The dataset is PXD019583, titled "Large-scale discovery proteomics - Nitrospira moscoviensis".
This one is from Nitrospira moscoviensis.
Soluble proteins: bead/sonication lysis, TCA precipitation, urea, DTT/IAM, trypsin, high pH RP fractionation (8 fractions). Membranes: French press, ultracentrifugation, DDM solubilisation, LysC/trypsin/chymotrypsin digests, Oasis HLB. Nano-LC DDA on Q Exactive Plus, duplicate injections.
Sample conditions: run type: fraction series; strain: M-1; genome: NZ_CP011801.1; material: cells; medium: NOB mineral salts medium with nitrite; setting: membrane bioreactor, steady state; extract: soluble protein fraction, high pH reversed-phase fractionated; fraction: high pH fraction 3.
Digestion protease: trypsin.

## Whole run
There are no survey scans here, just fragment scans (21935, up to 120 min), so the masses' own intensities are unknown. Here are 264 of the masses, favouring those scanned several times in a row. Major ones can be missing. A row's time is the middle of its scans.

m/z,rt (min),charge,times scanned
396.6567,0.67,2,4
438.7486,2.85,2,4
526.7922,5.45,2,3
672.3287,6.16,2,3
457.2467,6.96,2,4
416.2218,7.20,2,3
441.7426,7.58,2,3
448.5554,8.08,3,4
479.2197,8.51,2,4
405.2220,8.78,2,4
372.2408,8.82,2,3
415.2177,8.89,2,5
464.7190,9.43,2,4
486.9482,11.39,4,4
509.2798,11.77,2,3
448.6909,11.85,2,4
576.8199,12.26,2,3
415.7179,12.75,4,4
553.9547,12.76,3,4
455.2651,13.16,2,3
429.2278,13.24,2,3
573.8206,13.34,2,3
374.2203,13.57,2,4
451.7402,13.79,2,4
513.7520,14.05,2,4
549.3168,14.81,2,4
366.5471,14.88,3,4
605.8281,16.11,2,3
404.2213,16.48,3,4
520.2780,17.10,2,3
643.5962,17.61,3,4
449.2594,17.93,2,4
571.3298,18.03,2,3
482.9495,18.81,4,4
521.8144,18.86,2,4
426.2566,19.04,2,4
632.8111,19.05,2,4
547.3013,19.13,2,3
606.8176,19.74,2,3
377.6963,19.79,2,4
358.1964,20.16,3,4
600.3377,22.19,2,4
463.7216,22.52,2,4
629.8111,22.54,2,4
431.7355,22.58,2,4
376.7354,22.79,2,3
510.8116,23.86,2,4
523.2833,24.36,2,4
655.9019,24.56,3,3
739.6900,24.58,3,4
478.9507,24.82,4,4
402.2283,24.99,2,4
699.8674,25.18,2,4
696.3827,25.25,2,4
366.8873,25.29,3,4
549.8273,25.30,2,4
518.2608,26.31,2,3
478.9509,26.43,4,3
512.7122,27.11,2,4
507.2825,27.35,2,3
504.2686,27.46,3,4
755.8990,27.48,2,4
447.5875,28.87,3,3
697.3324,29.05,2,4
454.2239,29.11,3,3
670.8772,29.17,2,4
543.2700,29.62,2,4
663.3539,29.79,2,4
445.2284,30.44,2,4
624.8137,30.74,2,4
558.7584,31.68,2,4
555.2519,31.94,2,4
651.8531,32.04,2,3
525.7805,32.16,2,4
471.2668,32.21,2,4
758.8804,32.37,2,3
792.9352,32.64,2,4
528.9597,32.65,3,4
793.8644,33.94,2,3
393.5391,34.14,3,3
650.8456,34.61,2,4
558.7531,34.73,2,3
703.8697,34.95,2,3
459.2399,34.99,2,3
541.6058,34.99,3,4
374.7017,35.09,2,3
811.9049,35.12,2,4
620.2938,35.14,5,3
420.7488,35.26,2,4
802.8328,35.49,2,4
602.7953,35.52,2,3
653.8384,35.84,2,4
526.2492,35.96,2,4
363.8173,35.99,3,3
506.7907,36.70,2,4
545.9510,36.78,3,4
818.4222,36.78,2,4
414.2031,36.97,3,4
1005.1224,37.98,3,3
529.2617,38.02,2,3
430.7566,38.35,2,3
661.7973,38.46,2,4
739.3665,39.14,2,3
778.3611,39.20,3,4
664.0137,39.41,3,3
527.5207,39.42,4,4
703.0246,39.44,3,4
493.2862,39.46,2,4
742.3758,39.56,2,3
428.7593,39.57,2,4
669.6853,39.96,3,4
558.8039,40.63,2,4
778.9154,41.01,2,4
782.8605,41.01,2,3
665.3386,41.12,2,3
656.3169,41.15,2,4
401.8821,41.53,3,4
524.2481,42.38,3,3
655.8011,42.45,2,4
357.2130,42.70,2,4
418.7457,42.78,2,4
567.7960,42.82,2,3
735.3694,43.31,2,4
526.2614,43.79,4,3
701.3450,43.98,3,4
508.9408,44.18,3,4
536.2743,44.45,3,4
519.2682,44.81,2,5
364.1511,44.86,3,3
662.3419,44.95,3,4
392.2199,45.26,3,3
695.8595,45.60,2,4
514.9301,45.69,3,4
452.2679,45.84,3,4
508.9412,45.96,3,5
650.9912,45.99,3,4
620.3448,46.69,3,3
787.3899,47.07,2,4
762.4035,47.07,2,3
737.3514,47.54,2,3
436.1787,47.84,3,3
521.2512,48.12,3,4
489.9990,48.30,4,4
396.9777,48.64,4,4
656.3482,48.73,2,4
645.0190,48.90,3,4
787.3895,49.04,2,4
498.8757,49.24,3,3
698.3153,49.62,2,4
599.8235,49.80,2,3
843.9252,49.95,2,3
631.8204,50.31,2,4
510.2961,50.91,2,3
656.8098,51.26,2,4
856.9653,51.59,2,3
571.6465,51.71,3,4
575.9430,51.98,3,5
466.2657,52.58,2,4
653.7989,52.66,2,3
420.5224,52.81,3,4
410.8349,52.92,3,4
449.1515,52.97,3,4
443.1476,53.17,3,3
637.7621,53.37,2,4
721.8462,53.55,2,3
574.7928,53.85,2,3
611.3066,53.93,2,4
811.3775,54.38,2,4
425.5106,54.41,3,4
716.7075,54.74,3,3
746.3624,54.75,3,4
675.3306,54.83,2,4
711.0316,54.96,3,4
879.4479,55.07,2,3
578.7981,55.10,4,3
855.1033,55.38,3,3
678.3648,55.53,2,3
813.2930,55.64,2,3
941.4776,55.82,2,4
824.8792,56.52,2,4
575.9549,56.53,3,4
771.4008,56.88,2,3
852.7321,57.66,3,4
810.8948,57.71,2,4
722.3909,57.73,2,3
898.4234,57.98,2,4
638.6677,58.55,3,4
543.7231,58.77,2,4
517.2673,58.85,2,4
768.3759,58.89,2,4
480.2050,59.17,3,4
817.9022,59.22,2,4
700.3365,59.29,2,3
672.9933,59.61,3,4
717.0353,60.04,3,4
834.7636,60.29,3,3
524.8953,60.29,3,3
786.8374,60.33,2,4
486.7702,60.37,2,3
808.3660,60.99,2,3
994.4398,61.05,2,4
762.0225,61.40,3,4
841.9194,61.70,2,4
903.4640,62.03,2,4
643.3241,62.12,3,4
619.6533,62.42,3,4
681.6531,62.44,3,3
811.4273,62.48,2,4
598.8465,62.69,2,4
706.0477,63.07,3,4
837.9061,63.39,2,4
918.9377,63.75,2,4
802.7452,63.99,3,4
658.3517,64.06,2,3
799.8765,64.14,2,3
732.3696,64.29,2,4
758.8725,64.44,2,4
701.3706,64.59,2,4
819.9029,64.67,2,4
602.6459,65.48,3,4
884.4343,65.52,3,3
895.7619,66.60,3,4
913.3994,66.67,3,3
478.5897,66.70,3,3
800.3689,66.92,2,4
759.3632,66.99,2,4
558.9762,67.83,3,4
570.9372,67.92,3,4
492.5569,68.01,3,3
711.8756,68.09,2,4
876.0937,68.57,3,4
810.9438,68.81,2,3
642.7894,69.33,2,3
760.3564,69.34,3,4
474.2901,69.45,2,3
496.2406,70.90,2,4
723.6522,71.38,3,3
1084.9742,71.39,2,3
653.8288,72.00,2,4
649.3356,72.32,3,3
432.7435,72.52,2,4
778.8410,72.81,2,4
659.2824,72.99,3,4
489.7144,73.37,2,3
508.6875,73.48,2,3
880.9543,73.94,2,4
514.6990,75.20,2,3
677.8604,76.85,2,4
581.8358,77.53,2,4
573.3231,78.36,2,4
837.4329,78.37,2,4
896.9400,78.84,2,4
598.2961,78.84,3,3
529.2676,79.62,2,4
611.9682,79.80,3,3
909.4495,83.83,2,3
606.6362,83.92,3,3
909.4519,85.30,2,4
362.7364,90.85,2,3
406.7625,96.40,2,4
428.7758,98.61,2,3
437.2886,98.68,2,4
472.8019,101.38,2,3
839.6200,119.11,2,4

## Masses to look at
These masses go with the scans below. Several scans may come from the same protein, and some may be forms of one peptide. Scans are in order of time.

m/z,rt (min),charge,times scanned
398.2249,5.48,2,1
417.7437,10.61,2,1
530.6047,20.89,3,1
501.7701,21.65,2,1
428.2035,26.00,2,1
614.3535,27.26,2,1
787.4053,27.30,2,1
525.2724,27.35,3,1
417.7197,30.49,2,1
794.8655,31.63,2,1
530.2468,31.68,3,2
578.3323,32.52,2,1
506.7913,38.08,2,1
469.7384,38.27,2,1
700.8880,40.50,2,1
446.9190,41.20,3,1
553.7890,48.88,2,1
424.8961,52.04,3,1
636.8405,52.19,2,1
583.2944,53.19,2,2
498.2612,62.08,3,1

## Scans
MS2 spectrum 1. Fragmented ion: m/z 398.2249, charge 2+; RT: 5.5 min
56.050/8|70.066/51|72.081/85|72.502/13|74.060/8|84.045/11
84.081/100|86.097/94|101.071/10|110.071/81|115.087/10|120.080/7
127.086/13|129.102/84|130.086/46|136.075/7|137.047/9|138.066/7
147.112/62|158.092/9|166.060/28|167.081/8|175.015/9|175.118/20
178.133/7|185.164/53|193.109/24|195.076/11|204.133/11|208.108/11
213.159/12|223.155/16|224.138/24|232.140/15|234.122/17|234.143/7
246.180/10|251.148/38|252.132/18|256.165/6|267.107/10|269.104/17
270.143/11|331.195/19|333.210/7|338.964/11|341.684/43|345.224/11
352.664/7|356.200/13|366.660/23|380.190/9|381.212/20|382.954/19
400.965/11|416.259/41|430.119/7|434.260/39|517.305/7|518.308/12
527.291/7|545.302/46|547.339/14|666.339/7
Peptide: LHELAGR
ID confidence: firm
Peak identities: y1 (175.118), y2 (232.140), y4 (416.259), y5 (545.302), y6 2+ (341.684), b2 (251.148), b3 (380.190), y1-NH3 (158.092), y5-H2O (527.291), a2 (223.155), immonium E-H2O (84.045), immonium L/I (86.097), immonium H (110.071)

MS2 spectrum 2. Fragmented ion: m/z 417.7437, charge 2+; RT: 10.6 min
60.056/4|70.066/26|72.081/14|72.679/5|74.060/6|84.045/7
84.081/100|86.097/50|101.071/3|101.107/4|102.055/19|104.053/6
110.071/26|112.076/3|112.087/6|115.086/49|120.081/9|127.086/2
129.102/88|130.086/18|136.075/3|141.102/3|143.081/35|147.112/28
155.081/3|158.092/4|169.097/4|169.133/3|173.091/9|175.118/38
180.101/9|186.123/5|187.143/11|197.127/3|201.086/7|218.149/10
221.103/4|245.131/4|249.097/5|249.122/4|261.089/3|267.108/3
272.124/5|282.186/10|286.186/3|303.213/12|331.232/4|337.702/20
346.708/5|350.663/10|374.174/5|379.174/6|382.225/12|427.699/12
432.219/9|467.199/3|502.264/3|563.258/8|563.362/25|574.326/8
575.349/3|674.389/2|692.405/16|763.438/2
Peptide: AAEFIKR
ID confidence: good
Peak identities: y1 (175.118), y2 (303.213), y4 (563.362), y4 2+ (282.186), y5 (692.405), y5 2+ (346.708), y6 (763.438), y6 2+ (382.225), b2 (143.081), b3 (272.124), y1-NH3 (158.092), y2-NH3 (286.186), y5-H2O (674.389), y5-H2O 2+ (337.702), a2 (115.086), immonium E-H2O (84.045), immonium K-NH3 (84.081), immonium L/I (86.097), immonium K (101.107), immonium E (102.055), immonium R-NH3 (112.087), immonium F (120.081)

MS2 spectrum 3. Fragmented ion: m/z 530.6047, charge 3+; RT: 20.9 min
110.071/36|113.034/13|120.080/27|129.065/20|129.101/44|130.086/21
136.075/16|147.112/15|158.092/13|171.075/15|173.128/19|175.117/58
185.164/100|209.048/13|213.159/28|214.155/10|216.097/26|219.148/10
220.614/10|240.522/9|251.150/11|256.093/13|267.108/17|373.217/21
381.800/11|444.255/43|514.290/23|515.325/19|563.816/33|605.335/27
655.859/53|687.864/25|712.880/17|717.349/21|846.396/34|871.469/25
Peptide: TNTM(+15.99)VRPGSDAAVVR
ID confidence: good
Peak identities: y1 (175.117), y5 (515.325), y9 (871.469), y10 2+ (514.290), y11 2+ (563.816), y13 2+ (687.864), b2 (216.097), y1-NH3 (158.092), y13-CH4SO 2+ (655.859)

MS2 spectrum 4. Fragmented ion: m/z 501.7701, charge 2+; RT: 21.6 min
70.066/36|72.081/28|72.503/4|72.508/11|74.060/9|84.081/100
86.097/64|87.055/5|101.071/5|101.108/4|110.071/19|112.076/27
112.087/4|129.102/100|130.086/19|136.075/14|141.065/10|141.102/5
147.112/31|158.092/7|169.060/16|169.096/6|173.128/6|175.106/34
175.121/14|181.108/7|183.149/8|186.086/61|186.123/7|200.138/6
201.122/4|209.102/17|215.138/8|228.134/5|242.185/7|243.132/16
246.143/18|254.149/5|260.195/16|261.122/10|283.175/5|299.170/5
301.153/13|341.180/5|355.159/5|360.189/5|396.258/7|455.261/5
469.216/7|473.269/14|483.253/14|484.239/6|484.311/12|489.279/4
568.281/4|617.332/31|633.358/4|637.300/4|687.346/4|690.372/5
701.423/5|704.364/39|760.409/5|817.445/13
Peptide: ANLSGANLSR
ID confidence: firm
Peak identities: y1 (175.121), y4 (489.279), y6 (617.332), y7 (704.364), y8 (817.445), b2 (186.086), b3 (299.170), y7-NH3 (687.346), b2-NH3 (169.060), a2 (158.092), immonium L/I (86.097), immonium N (87.055), immonium R-NH3 (112.087)

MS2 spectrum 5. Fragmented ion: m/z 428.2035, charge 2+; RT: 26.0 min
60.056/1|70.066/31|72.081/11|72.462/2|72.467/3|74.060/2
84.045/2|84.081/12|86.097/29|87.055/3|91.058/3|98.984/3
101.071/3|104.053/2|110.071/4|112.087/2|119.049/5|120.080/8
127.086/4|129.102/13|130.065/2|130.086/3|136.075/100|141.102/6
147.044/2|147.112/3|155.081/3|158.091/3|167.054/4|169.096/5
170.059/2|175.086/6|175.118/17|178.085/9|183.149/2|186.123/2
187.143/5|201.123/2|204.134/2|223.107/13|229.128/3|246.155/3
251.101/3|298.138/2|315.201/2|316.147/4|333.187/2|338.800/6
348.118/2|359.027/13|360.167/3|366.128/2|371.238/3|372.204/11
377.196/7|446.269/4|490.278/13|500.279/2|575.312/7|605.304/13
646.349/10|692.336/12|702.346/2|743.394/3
Peptide: YSDLMAR
ID confidence: firm
Peak identities: y1 (175.118), y2 (246.155), y3 (377.196), y4 (490.278), y5 (605.304), y6 (692.336), b2 (251.101), b3 (366.128), y1-NH3 (158.091), y2-NH3 (229.128), y3-NH3 (360.167), b3-H2O (348.118), a2 (223.107), internal-SDL-H2O (298.138), internal-SDL (316.147), immonium L/I (86.097), immonium M (104.053), immonium R-NH3 (112.087), immonium Y (136.075)

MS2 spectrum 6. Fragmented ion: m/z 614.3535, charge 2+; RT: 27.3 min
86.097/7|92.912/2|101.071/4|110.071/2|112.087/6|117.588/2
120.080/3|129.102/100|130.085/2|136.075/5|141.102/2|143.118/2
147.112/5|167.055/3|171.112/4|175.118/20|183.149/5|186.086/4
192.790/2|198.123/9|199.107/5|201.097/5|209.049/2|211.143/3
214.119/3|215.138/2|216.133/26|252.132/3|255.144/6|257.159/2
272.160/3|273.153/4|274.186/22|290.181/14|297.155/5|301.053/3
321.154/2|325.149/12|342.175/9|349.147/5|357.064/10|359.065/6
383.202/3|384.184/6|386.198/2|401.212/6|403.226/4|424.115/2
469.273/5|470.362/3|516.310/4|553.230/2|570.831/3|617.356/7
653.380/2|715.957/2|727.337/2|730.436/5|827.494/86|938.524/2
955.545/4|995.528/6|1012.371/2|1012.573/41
Peptide: SKGQPITLEVR
ID confidence: firm
Peak identities: y1 (175.118), y2 (274.186), y3 (403.226), y4 (516.310), y5 (617.356), y6 (730.436), y7 (827.494), y8 (955.545), y9 (1012.573), y10 2+ (570.831), b2 (216.133), b3 (273.153), b4 (401.212), y2-NH3 (257.159), y3-NH3 (386.198), y8-NH3 (938.524), y8-H2O 2+ (469.273), b2-H2O (198.123), b2-NH3 (199.107), b3-H2O (255.144), b4-H2O (383.202), b4-NH3 (384.184), internal-PI-CO (183.149), internal-GQ (186.086), internal-PI (211.143), internal-IT (215.138), internal-PITLEV (653.380), immonium L/I (86.097), immonium Q (101.071), immonium R-NH3 (112.087)

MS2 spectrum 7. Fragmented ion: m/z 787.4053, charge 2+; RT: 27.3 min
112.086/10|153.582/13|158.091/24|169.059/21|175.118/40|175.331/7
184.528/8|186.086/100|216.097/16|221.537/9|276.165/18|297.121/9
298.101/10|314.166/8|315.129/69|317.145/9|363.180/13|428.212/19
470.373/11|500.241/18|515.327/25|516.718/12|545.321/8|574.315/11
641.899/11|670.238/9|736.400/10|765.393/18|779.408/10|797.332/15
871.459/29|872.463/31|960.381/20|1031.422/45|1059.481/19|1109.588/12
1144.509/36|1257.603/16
Relative to scan 3, the neutral mass is about 16.00 Da lighter. Recurring here: that scan's b2, y1, y5 and y9.
Peptide: TNTMVRPGSDAAVVR
ID confidence: good
Peak identities: y1 (175.118), y5 (515.327), y9 (871.459), b2 (216.097), b3 (317.145), b10 (1059.481), y1-NH3 (158.091), immonium R-NH3 (112.086), y9 M+1 (872.463)

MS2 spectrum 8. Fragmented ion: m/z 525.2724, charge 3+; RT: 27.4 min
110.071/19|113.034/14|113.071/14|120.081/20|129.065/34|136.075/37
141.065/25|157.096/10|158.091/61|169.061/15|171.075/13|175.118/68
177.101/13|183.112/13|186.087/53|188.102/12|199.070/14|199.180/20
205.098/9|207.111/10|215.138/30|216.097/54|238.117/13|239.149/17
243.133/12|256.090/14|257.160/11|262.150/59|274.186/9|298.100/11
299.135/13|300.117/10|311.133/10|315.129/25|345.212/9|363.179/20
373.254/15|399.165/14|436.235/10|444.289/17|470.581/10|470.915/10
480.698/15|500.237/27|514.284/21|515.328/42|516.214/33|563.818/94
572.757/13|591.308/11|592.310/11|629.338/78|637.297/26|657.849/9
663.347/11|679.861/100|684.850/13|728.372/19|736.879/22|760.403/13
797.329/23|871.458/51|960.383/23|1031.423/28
Same neutral mass as scan 7, in a different charge state and at about the same time. Recurring here: scan 7's b2, y1, y5 and y9.
Peptide: TNTMVRPGSDAAVVR
ID confidence: firm
Peak identities: y1 (175.118), y2 (274.186), y3 (373.254), y4 (444.289), y5 (515.328), y9 (871.458), y9 2+ (436.235), y10 2+ (514.284), y11 2+ (563.818), y12 2+ (629.338), y13 2+ (679.861), y14 2+ (736.879), b2 (216.097), y1-NH3 (158.091), y2-NH3 (257.160), y14-NH3 2+ (728.372), b2-NH3 (199.070), b3-H2O (299.135), b3-NH3 (300.117), a2 (188.102)

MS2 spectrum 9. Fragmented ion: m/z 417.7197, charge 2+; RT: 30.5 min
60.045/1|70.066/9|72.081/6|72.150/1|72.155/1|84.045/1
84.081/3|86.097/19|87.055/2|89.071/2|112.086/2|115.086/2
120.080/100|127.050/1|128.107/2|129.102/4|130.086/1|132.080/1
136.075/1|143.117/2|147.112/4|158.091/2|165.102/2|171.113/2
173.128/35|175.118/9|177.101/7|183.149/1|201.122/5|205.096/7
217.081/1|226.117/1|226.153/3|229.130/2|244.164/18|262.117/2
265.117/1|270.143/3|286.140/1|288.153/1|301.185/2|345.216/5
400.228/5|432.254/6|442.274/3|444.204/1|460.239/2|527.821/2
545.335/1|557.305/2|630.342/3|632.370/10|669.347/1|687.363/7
Peptide: FGGLDTPK
ID confidence: firm
Peak identities: y1 (147.112), y2 (244.164), y3 (345.216), y4 (460.239), y6 (630.342), y7 (687.363), b2 (205.096), b3 (262.117), y1-H2O (129.102), y1-NH3 (130.086), y2-H2O (226.153), y7-H2O (669.347), a2 (177.101), internal-GL-CO (143.117), internal-GL (171.113), internal-DT (217.081), internal-GLD (286.140), immonium P (70.066), immonium K-NH3 (84.081), immonium L/I (86.097), immonium F (120.080)

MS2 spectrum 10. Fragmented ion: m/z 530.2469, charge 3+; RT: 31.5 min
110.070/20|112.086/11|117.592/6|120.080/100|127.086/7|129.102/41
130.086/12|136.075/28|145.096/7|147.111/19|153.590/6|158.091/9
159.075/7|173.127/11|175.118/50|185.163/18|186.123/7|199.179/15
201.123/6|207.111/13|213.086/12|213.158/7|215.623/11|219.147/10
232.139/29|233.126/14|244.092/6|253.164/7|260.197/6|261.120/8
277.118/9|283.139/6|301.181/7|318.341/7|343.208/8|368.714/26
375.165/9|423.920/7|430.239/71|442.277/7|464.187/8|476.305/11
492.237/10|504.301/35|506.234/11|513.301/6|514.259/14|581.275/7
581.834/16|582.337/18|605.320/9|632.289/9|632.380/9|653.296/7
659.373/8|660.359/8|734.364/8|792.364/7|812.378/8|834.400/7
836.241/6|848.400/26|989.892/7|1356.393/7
Peptide: AADHSVAASFSDPSAR
ID confidence: good
Peak identities: y1 (175.118), y4 (430.239), y4 2+ (215.623), y6 (632.289), y1-NH3 (158.091), y4-NH3 2+ (207.111), b5-H2O (464.187), b9-H2O (792.364), immonium H (110.070), immonium R-NH3 (112.086), immonium F (120.080)

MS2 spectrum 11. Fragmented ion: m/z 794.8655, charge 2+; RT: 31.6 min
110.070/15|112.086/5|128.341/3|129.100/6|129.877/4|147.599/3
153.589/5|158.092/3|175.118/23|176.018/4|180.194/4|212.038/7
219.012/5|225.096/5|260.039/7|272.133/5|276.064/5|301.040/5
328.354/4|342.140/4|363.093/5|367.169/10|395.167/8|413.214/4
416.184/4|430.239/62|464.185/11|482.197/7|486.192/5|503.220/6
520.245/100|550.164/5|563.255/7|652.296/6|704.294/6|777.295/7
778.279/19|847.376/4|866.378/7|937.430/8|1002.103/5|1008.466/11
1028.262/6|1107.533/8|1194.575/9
Peptide: AADHSVAASFSDPSAR
ID confidence: good
Peak identities: y1 (175.118), y4 (430.239), y9 (937.430), y10 (1008.466), y11 (1107.533), y12 (1194.575), b4 (395.167), b5 (482.197), b7 (652.296), y1-NH3 (158.092), y4-NH3 (413.214), b5-H2O (464.185), b6-H2O (563.255), a4 (367.169), internal-HS (225.096), immonium H (110.070), immonium R-NH3 (112.086)

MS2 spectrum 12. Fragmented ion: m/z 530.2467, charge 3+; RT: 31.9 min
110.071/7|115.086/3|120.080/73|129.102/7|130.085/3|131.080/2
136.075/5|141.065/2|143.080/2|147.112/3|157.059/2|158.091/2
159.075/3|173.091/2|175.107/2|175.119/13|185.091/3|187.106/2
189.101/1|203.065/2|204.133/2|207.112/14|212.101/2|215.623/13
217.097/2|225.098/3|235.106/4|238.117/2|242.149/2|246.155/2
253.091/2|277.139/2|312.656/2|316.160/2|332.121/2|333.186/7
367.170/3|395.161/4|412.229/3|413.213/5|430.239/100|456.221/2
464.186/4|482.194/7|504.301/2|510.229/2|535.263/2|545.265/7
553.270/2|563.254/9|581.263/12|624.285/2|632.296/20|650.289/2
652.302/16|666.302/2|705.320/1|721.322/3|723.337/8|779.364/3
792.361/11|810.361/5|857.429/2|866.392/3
The same precursor as scan 10 and at about the same time. Recurring here: scan 10's y1, y4, y4 2+ and y6.
Peptide: AADHSVAASFSDPSAR
ID confidence: firm
Peak identities: y1 (175.119), y2 (246.155), y3 (333.186), y4 (430.239), y4 2+ (215.623), y5 (545.265), y6 (632.296), y7 (779.364), y8 (866.392), b2 (143.080), b4 (395.161), b5 (482.194), b6 (581.263), b7 (652.302), b8 (723.337), y1-NH3 (158.091), y3-NH3 (316.160), y4-H2O (412.229), y4-NH3 (413.213), y4-NH3 2+ (207.112), b5-H2O (464.186), b6-H2O (563.254), b9-H2O (792.361), a2 (115.086), a4 (367.170), a6 (553.270), internal-AS-CO (131.080), internal-AS-H2O (141.065), internal-AS (159.075), internal-PS (185.091), internal-SV (187.106), internal-SD (203.065), internal-SF-H2O (217.097), internal-HS (225.098), internal-SF (235.106), internal-VAA (242.149), internal-DH (253.091), immonium H (110.071), immonium F (120.080)

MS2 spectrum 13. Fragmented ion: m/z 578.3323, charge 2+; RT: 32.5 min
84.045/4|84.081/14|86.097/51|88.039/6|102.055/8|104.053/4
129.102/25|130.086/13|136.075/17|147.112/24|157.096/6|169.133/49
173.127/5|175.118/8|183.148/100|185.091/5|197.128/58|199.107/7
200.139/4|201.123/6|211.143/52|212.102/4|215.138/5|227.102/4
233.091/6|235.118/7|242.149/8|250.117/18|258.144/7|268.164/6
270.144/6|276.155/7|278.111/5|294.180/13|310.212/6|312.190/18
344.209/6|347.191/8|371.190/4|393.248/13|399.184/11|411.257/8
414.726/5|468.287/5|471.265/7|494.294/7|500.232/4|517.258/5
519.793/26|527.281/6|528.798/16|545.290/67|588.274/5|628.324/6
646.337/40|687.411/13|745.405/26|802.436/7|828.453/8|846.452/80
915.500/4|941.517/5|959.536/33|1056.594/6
Peptide: VPLTVTPTAEK
ID confidence: firm
Peak identities: y1 (147.112), y2 (276.155), y3 (347.191), y5 (545.290), y6 (646.337), y7 (745.405), y8 (846.452), y9 (959.536), y10 (1056.594), y10 2+ (528.798), b2 (197.128), b3 (310.212), b4 (411.257), y1-H2O (129.102), y1-NH3 (130.086), y2-H2O (258.144), y5-H2O (527.281), y6-H2O (628.324), y8-H2O 2+ (414.726), y9-H2O (941.517), y9-H2O 2+ (471.265), y10-H2O 2+ (519.793), b4-H2O (393.248), a2 (169.133), internal-TV-CO (173.127), internal-PL-CO (183.148), internal-TP (199.107), internal-TV (201.123), internal-PL (211.143), internal-LT (215.138), internal-PTA (270.144), internal-PLT-H2O (294.180), internal-PLT (312.190), internal-TPTA (371.190), internal-PTAE (399.184), immonium E-H2O (84.045), immonium K-NH3 (84.081), immonium L/I (86.097), immonium E (102.055)

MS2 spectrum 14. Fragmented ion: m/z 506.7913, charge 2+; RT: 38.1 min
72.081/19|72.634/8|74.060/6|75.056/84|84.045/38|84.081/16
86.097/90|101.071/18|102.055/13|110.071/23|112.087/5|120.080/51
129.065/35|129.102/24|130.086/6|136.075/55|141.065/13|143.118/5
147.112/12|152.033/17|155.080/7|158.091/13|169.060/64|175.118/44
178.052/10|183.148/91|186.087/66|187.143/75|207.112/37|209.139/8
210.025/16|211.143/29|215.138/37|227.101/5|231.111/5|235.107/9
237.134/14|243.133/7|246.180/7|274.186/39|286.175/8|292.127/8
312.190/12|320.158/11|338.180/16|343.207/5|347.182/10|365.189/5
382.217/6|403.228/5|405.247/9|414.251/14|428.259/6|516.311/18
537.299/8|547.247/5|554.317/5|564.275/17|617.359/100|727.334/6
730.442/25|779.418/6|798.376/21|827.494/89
Compared with scan 6, this peptide measures about 215.12 Da lighter. Shared peaks include that scan's y1, y2, y3, y4, y5, y6 and y7. Moved by the same mass: scan 6's b4 to 186.087 (b2 here).
Peptide: GQPITLEVR
ID confidence: firm
Peak identities: y1 (175.118), y2 (274.186), y3 (403.228), y4 (516.311), y5 (617.359), y6 (730.442), y7 (827.494), y7 2+ (414.251), b2 (186.087), y7-H2O 2+ (405.247), b2-NH3 (169.060), a2 (158.091), internal-PIT (312.190), internal-PITLE (554.317), immonium V (72.081), immonium T (74.060), immonium E-H2O (84.045), immonium L/I (86.097), immonium Q (101.071), immonium E (102.055), immonium R-NH3 (112.087)

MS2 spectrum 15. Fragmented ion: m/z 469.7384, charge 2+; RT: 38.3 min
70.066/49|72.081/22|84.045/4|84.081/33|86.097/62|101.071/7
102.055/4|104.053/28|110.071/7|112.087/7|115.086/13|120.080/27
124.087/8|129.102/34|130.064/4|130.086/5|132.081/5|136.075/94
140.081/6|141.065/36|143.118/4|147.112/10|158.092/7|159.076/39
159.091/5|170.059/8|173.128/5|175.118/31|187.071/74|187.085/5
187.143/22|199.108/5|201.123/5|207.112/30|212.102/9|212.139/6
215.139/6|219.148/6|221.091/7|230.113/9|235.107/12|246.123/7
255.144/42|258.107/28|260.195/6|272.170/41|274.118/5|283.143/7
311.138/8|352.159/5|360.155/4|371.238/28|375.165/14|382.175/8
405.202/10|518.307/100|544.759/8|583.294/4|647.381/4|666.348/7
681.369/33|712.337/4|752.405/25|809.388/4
Peptide: ADAYFVPR
ID confidence: firm
Peak identities: y1 (175.118), y2 (272.170), y3 (371.238), y4 (518.307), y5 (681.369), y6 (752.405), b2 (187.071), b3 (258.107), y1-NH3 (158.092), y2-NH3 (255.144), a2 (159.076), a3 (230.113), internal-AY-CO (207.112), internal-AY (235.107), internal-YF-CO (283.143), internal-YF (311.138), internal-AYF (382.175), immonium P (70.066), immonium V (72.081), immonium R-NH3 (112.087), immonium F (120.080), immonium Y (136.075)

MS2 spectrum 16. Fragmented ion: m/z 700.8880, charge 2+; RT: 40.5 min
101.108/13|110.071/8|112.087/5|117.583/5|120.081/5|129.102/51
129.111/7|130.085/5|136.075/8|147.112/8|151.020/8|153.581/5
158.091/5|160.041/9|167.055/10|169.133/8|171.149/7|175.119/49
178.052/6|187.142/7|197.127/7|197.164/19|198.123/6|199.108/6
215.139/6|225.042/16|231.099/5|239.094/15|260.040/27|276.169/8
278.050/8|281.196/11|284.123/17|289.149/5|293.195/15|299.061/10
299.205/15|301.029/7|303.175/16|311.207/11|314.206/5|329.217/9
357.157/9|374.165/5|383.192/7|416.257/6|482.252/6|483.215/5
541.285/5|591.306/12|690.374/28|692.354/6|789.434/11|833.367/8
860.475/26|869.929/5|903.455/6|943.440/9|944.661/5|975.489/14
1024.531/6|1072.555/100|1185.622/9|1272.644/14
Peptide: KSLPDAVVTVTDR
ID confidence: firm
Peak identities: y1 (175.119), y5 (591.306), y6 (690.374), y7 (789.434), y8 (860.475), y10 (1072.555), b3 (329.217), y1-NH3 (158.091), y3-NH3 (374.165), b2-H2O (198.123), b2-NH3 (199.108), b3-H2O (311.207), a1 (101.108), internal-PDA (284.123), internal-PDAV (383.192), immonium R-NH3 (112.087)

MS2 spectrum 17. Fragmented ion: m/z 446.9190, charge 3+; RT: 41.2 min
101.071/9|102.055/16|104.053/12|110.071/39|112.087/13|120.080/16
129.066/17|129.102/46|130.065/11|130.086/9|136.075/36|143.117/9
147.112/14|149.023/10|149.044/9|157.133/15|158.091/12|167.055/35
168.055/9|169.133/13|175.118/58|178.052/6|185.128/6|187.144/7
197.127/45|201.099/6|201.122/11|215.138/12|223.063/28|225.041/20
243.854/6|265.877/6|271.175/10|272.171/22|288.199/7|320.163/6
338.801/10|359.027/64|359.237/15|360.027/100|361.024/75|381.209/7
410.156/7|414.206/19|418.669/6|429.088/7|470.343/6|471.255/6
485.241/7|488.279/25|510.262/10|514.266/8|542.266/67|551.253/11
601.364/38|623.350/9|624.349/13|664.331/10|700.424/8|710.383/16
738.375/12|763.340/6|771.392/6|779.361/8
Peptide: RAADAGPVIEALR
ID confidence: firm
Peak identities: y1 (175.118), y2 (288.199), y3 (359.237), y4 (488.279), y5 (601.364), y6 (700.424), b4 (414.206), b5 (485.241), b6 (542.266), b7 2+ (320.163), b8 (738.375), y1-NH3 (158.091), y2-NH3 (271.175), y4-NH3 (471.255), a6 (514.266), immonium E (102.055), immonium R-NH3 (112.087)

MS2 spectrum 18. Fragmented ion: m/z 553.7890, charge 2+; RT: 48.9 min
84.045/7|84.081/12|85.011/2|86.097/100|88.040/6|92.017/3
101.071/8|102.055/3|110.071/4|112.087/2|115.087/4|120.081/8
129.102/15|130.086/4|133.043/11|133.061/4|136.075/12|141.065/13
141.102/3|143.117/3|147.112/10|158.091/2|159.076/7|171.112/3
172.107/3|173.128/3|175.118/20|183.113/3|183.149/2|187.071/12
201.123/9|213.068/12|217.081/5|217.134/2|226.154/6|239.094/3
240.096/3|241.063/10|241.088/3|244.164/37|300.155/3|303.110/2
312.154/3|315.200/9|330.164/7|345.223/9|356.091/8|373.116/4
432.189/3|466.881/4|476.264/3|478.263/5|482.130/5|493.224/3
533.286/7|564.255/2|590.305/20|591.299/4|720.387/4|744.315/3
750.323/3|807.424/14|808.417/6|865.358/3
Peptide: ADLSEIYAPK
ID confidence: firm
Peak identities: y1 (147.112), y2 (244.164), y3 (315.200), y4 (478.263), y6 (720.387), y7 (807.424), b2 (187.071), b3 (300.155), y1-H2O (129.102), y1-NH3 (130.086), y2-H2O (226.154), a2 (159.076), internal-LS-CO (173.128), internal-LS-H2O (183.113), internal-LS (201.123), internal-SE (217.081), internal-LSE-H2O (312.154), internal-LSE (330.164), internal-SEIY (493.224), immonium E-H2O (84.045), immonium K-NH3 (84.081), immonium L/I (86.097), immonium D (88.040), immonium E (102.055), immonium Y (136.075)

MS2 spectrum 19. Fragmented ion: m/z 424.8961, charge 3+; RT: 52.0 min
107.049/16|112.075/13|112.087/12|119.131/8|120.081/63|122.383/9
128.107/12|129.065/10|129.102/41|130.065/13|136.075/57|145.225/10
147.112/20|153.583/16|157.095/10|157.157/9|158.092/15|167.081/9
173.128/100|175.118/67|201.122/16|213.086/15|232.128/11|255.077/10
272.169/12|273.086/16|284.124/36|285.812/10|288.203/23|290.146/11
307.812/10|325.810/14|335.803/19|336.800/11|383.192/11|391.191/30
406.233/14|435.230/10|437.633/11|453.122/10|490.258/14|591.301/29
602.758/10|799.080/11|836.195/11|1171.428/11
Relative to scan 16, the neutral mass is about 128.09 Da lighter. The peaks in common include scan 16's y1 and y5. Shifted by that mass: scan 16's b3 to 201.122 (b2 here).
Peptide: SLPDAVVTVTDR
ID confidence: firm
Peak identities: y1 (175.118), y2 (290.146), y3 (391.191), y4 (490.258), y5 (591.301), b2 (201.122), y1-NH3 (158.092), a2 (173.128), internal-PDA (284.124), internal-PDAV (383.192), immonium R-NH3 (112.087)

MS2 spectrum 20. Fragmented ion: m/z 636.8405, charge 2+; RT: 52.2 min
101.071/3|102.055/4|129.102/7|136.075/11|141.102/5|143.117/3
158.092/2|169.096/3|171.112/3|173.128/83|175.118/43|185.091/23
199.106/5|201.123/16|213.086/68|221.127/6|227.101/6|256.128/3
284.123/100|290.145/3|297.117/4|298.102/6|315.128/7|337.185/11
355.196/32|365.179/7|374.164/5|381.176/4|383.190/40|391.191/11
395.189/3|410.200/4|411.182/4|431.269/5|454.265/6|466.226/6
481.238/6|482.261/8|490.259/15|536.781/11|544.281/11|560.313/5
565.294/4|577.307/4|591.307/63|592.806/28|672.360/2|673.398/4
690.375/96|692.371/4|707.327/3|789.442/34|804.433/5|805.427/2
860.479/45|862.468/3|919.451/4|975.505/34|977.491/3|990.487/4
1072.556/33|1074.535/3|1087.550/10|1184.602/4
Same neutral mass as scan 19, in a different charge state and at about the same time. Recurring here: scan 19's b2, y1, y2, y3, y4 and y5.
Peptide: SLPDAVVTVTDR
ID confidence: firm
Peak identities: y1 (175.118), y2 (290.145), y3 (391.191), y4 (490.259), y5 (591.307), y6 (690.375), y7 (789.442), y8 (860.479), y9 (975.505), y10 (1072.556), y10 2+ (536.781), b2 (201.123), y1-NH3 (158.092), y3-NH3 (374.164), y6-H2O (672.360), b4-H2O (395.189), b5-H2O (466.226), b6-H2O (565.294), a2 (173.128), internal-AV-CO (143.117), internal-AV (171.112), internal-PD-CO (185.091), internal-PD (213.086), internal-PDA (284.123), internal-PDAV (383.190), internal-PDAVV (482.261)

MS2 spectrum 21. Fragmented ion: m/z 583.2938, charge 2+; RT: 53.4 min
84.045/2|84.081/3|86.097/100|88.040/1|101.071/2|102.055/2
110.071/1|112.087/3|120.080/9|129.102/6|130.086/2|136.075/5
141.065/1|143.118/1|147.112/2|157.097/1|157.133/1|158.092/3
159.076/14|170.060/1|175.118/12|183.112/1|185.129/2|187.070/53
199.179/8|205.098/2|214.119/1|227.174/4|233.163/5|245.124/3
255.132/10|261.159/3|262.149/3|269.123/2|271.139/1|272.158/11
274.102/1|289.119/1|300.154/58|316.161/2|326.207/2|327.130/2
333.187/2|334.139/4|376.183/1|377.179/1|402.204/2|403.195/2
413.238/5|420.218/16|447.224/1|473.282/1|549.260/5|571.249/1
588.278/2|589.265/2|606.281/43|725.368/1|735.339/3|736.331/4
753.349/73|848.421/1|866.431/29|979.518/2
Peptide: DALLFGESASR
ID confidence: firm
Peak identities: y1 (175.118), y2 (262.149), y3 (333.187), y4 (420.218), y5 (549.260), y6 (606.281), y7 (753.349), y7 2+ (377.179), y8 (866.431), y9 (979.518), b2 (187.070), b3 (300.154), b4 (413.238), y1-NH3 (158.092), y2-NH3 (245.124), y3-NH3 (316.161), y4-H2O (402.204), y4-NH3 (403.195), y7-H2O (735.339), y8-H2O (848.421), a1 (88.040), a2 (159.076), a3 (272.158), internal-AL-CO (157.133), internal-AL (185.129), internal-LL-CO (199.179), internal-FG (205.098), internal-LL (227.174), internal-LF-CO (233.163), internal-LF (261.159), internal-GES (274.102), internal-FGE (334.139), internal-LFGE (447.224), immonium E-H2O (84.045), immonium L/I (86.097), immonium E (102.055), immonium R-NH3 (112.087), immonium F (120.080)

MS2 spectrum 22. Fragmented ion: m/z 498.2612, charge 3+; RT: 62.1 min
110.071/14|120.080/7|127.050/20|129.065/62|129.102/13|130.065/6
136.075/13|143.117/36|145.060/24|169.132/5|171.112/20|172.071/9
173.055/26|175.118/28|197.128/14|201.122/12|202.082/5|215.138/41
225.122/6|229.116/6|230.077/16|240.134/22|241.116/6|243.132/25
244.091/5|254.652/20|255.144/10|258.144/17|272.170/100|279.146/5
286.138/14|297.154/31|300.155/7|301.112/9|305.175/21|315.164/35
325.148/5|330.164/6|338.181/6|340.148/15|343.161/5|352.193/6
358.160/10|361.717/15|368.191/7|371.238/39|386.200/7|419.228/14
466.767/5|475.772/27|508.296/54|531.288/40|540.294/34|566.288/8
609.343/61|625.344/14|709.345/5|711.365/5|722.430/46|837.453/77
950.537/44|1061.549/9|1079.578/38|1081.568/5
Peptide: AGN(+0.98)GIELDLTHVPR
ID confidence: firm
Peak identities: y1 (175.118), y2 (272.170), y3 (371.238), y4 (508.296), y4 2+ (254.652), y5 (609.343), y5 2+ (305.175), y6 (722.430), y6 2+ (361.717), y7 (837.453), y7 2+ (419.228), y8 (950.537), y8 2+ (475.772), y9 (1079.578), y9 2+ (540.294), y11 2+ (625.344), y13 2+ (711.365), b2 (129.065), b3 (244.091), b4 (301.112), y2-NH3 (255.144), y8-H2O 2+ (466.767), y9-H2O 2+ (531.288), internal-GI-CO (143.117), internal-GN(+0.98)-CO (145.060), internal-VP-CO (169.132), internal-GI (171.112), internal-GN(+0.98) (173.055), internal-VP (197.128), internal-LD-CO (201.122), internal-LT (215.138), internal-IE-H2O (225.122), internal-LD (229.116), internal-GN(+0.98)G (230.077), internal-IE (243.132), internal-N(+0.98)GI (286.138), internal-GIE (300.155), internal-DLT (330.164), internal-THV (338.181), internal-ELD-H2O (340.148), internal-GN(+0.98)GI (343.161), internal-LTH (352.193), internal-ELD (358.160), immonium H (110.071)

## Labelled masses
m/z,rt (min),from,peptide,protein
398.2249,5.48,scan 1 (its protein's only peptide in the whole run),LHELAGR,Uncharacterized protein (A0A0K2GH79) (rests on one peptide)
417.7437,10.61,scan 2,AAEFIKR,purK
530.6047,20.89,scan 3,TNTM(+15.99)VRPGSDAAVVR,purL
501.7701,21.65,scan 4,ANLSGANLSR,Pentapeptide repeat protein (A0A0K2GGY8)
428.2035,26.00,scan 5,YSDLMAR,kdtX
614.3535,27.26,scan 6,SKGQPITLEVR,ecfE
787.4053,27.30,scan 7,TNTMVRPGSDAAVVR,purL
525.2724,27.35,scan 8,TNTMVRPGSDAAVVR,purL
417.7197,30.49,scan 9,FGGLDTPK,purL
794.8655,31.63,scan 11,AADHSVAASFSDPSAR,purK
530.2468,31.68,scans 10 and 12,AADHSVAASFSDPSAR,purK
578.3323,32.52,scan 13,VPLTVTPTAEK,ecfE
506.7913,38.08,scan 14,GQPITLEVR,ecfE
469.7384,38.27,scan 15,ADAYFVPR,kdtX
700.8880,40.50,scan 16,KSLPDAVVTVTDR,BolA-like protein (A0A0K2GHR8)
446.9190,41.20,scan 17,RAADAGPVIEALR,purK
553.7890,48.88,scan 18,ADLSEIYAPK,Pentapeptide repeat protein (A0A0K2GGY8)
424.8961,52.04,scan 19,SLPDAVVTVTDR,BolA-like protein (A0A0K2GHR8)
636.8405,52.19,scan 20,SLPDAVVTVTDR,BolA-like protein (A0A0K2GHR8)
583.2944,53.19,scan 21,DALLFGESASR,purL
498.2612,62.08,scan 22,AGN(+0.98)GIELDLTHVPR,purL

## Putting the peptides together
- Scans 2, 10, 11, 12 and 17: 3 peptides of N5-carboxyaminoimidazole ribonucleotide synthase (purK, A0A0K2GJ53). These scans cover residues 39-54, 154-166 and 366-372 of its 377 residues.
- Scans 3, 7, 8, 9, 21 and 22: 4 peptides of Phosphoribosylformylglycinamidine synthase subunit PurL (purL, A0A0K2G9U4). These scans cover residues 129-136, 280-293, 427-441 and 663-673 of its 743 residues.
- Scans 4 and 18: 2 peptides of Pentapeptide repeat protein (NITMOv2_3836, A0A0K2GGY8). These scans cover residues 135-144 and 345-354 of its 468 residues.
- Scans 5 and 15: 2 peptides of Lipopolysaccharide core biosynthesis glycosyltransferase KdtX (kdtX, A0A0K2GG56). These scans cover residues 102-109 and 180-186 of its 247 residues.
- Scans 6, 13 and 14: 3 peptides of Zinc metalloprotease (ecfE, A0A0K2GA62). These scans cover residues 190-200 and 295-305 of its 463 residues.
- Scans 16, 19 and 20: 2 peptides of BolA-like protein (NITMOv2_4089, A0A0K2GHR8). These scans cover residues 13-25 of its 79 residues.